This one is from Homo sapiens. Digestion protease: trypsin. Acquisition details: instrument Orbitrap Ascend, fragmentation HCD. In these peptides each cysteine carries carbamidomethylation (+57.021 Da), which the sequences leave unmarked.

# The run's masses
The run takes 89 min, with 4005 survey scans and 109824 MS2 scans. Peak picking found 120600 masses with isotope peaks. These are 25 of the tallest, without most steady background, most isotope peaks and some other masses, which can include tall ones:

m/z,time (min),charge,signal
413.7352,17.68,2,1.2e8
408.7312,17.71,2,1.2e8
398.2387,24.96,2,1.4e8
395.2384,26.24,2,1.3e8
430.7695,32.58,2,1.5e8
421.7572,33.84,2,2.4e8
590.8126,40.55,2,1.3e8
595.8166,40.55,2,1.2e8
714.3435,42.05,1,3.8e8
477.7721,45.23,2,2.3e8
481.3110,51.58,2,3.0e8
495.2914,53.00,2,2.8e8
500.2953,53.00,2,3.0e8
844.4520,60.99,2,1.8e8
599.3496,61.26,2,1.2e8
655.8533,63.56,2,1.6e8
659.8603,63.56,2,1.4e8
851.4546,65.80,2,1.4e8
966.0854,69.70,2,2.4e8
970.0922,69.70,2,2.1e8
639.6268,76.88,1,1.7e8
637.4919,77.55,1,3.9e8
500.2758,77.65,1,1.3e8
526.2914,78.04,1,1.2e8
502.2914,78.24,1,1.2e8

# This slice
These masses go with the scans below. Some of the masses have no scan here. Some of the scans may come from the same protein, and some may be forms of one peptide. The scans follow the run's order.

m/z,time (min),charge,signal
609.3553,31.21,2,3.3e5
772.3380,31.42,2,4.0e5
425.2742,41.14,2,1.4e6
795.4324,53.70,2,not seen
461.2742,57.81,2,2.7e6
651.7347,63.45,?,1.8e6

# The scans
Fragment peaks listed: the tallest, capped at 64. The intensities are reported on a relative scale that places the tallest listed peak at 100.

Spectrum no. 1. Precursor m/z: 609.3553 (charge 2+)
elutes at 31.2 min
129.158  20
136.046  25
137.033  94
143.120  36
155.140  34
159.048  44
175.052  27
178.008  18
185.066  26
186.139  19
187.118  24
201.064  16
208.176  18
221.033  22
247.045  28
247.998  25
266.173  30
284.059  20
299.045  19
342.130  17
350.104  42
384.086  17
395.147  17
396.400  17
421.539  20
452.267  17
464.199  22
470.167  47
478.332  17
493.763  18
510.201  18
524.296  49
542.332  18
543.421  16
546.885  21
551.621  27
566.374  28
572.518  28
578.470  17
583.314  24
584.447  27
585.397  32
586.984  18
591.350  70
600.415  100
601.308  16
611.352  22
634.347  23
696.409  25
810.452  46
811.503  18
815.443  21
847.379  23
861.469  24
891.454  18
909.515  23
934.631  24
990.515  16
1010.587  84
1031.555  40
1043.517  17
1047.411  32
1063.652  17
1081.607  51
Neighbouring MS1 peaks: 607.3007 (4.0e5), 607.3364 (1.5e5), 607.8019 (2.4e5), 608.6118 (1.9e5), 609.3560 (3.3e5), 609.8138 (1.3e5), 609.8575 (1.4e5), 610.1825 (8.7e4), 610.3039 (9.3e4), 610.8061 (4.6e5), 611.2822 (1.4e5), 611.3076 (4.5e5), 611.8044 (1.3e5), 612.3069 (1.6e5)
Explained peaks:
mz,ion
583.314,y5
696.409,y6 +L
810.452,y7 +N
909.515,y8 +V
1010.587,y9 +T
1081.607,y10 +A
Peptide matches:
1. K[+8.0142]ATVNLLGEEK[+8.0142]: 0.90

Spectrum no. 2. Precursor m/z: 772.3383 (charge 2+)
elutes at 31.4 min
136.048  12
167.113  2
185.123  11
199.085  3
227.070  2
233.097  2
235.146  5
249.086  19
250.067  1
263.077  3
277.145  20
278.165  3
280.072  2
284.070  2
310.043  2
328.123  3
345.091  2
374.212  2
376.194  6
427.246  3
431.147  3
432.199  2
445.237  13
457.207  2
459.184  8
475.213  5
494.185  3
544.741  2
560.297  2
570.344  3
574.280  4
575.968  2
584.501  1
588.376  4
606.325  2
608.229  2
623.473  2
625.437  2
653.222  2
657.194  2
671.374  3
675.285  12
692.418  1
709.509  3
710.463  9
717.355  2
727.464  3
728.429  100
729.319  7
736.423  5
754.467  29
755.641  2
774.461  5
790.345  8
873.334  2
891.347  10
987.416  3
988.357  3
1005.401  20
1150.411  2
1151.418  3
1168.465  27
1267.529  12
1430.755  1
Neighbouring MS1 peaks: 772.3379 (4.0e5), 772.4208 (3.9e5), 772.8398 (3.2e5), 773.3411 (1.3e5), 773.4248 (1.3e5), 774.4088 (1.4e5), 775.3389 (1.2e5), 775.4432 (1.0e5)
Explained peaks:
mz,ion
185.123,y1 +R[+10.0083]
459.184,y3 +NC
675.285,y5 +TD
891.347,y7 +TD
1005.401,y8 +N
1168.465,y9 +Y
1267.529,y10 +V
277.145,b2 +LY
167.113,y1-H2O
328.123,y2-NH3
873.334,y7-H2O
987.416,y8-H2O
988.357,y8-NH3
494.185,y8-H2O^2
1150.411,y9-H2O
1151.418,y9-NH3
Peptide matches:
1. LYVYNTDTDNCR[+10.0083]: 0.99

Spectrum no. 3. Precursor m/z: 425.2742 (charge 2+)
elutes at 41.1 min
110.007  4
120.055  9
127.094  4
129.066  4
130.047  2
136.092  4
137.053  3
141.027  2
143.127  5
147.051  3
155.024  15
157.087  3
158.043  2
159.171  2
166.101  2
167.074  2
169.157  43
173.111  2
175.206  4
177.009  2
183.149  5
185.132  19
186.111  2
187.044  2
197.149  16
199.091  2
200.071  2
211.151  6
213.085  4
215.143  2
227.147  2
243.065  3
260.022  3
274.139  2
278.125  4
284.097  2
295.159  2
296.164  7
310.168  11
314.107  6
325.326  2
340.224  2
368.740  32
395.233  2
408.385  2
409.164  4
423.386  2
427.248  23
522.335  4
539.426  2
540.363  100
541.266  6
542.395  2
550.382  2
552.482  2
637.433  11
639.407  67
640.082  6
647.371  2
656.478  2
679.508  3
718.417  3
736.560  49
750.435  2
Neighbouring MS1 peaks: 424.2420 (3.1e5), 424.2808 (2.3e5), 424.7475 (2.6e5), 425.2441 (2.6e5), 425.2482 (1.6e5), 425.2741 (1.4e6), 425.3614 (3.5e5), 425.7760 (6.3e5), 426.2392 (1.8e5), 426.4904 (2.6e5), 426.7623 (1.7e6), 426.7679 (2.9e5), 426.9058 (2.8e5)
Explained peaks:
mz,ion
185.132,y1 +R[+10.0083]
427.248,y3 +IE
540.363,y4 +I
639.407,y5 +V
368.740,y6^2 +P
211.151,b2 +IP
296.164,y2-H2O
522.335,y4-H2O
183.149,a2
Peptide matches:
1. IPVIIER[+10.0083]: 0.99

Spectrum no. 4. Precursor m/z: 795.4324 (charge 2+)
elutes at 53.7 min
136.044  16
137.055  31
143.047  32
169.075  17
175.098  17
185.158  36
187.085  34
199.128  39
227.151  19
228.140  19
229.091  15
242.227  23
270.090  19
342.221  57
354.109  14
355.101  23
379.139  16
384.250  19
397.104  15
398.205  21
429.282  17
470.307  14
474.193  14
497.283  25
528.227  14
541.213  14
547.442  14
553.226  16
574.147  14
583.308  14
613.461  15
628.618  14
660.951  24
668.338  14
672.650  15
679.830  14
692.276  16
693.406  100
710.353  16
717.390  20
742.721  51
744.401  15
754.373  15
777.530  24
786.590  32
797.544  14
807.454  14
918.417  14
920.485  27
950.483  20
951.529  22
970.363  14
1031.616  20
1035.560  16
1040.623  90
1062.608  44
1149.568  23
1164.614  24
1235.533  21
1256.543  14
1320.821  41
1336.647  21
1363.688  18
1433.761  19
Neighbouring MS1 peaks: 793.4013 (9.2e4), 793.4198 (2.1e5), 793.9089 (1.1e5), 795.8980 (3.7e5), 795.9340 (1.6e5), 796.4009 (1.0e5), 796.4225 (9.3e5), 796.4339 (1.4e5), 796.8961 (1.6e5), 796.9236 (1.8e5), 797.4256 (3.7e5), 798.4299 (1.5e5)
Explained peaks:
mz,ion
398.205,y3 +ENK[+8.0142]
497.283,y4 +V
693.406,y6 +PV
1035.560,y9 +DNI
1149.568,y10 +N
1363.688,y12 +DV
Peptide matches:
1. ILDVNDNIPVVENK[+8.0142]: 0.85

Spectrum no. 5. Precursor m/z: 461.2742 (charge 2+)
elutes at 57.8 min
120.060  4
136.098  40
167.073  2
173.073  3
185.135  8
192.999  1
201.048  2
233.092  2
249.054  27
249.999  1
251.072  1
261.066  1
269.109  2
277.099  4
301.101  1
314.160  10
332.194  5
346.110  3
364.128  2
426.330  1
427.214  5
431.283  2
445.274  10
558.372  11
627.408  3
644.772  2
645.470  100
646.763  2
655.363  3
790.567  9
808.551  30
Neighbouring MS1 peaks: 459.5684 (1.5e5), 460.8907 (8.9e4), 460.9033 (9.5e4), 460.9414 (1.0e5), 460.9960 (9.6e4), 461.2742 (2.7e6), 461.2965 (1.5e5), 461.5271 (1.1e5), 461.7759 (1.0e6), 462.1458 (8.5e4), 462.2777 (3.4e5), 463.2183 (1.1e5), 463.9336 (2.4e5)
Explained peaks:
mz,ion
332.194,y2 +FR[+10.0083]
445.274,y3 +L
558.372,y4 +L
627.408,y5-H2O
Peptide matches:
1. LYSLLFR[+10.0083]: 0.90

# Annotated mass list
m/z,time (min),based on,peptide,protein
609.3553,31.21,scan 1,K[+8.0142]ATVNLLGEEK[+8.0142],REEP5
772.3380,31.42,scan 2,LYVYNTDTDNCR[+10.0083],GORASP2
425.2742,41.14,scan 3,IPVIIER[+10.0083],MAP1LC3B2 (or a close relative)
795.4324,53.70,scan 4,ILDVNDNIPVVENK[+8.0142],DSG2
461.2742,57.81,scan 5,LYSLLFR[+10.0083],UQCR10
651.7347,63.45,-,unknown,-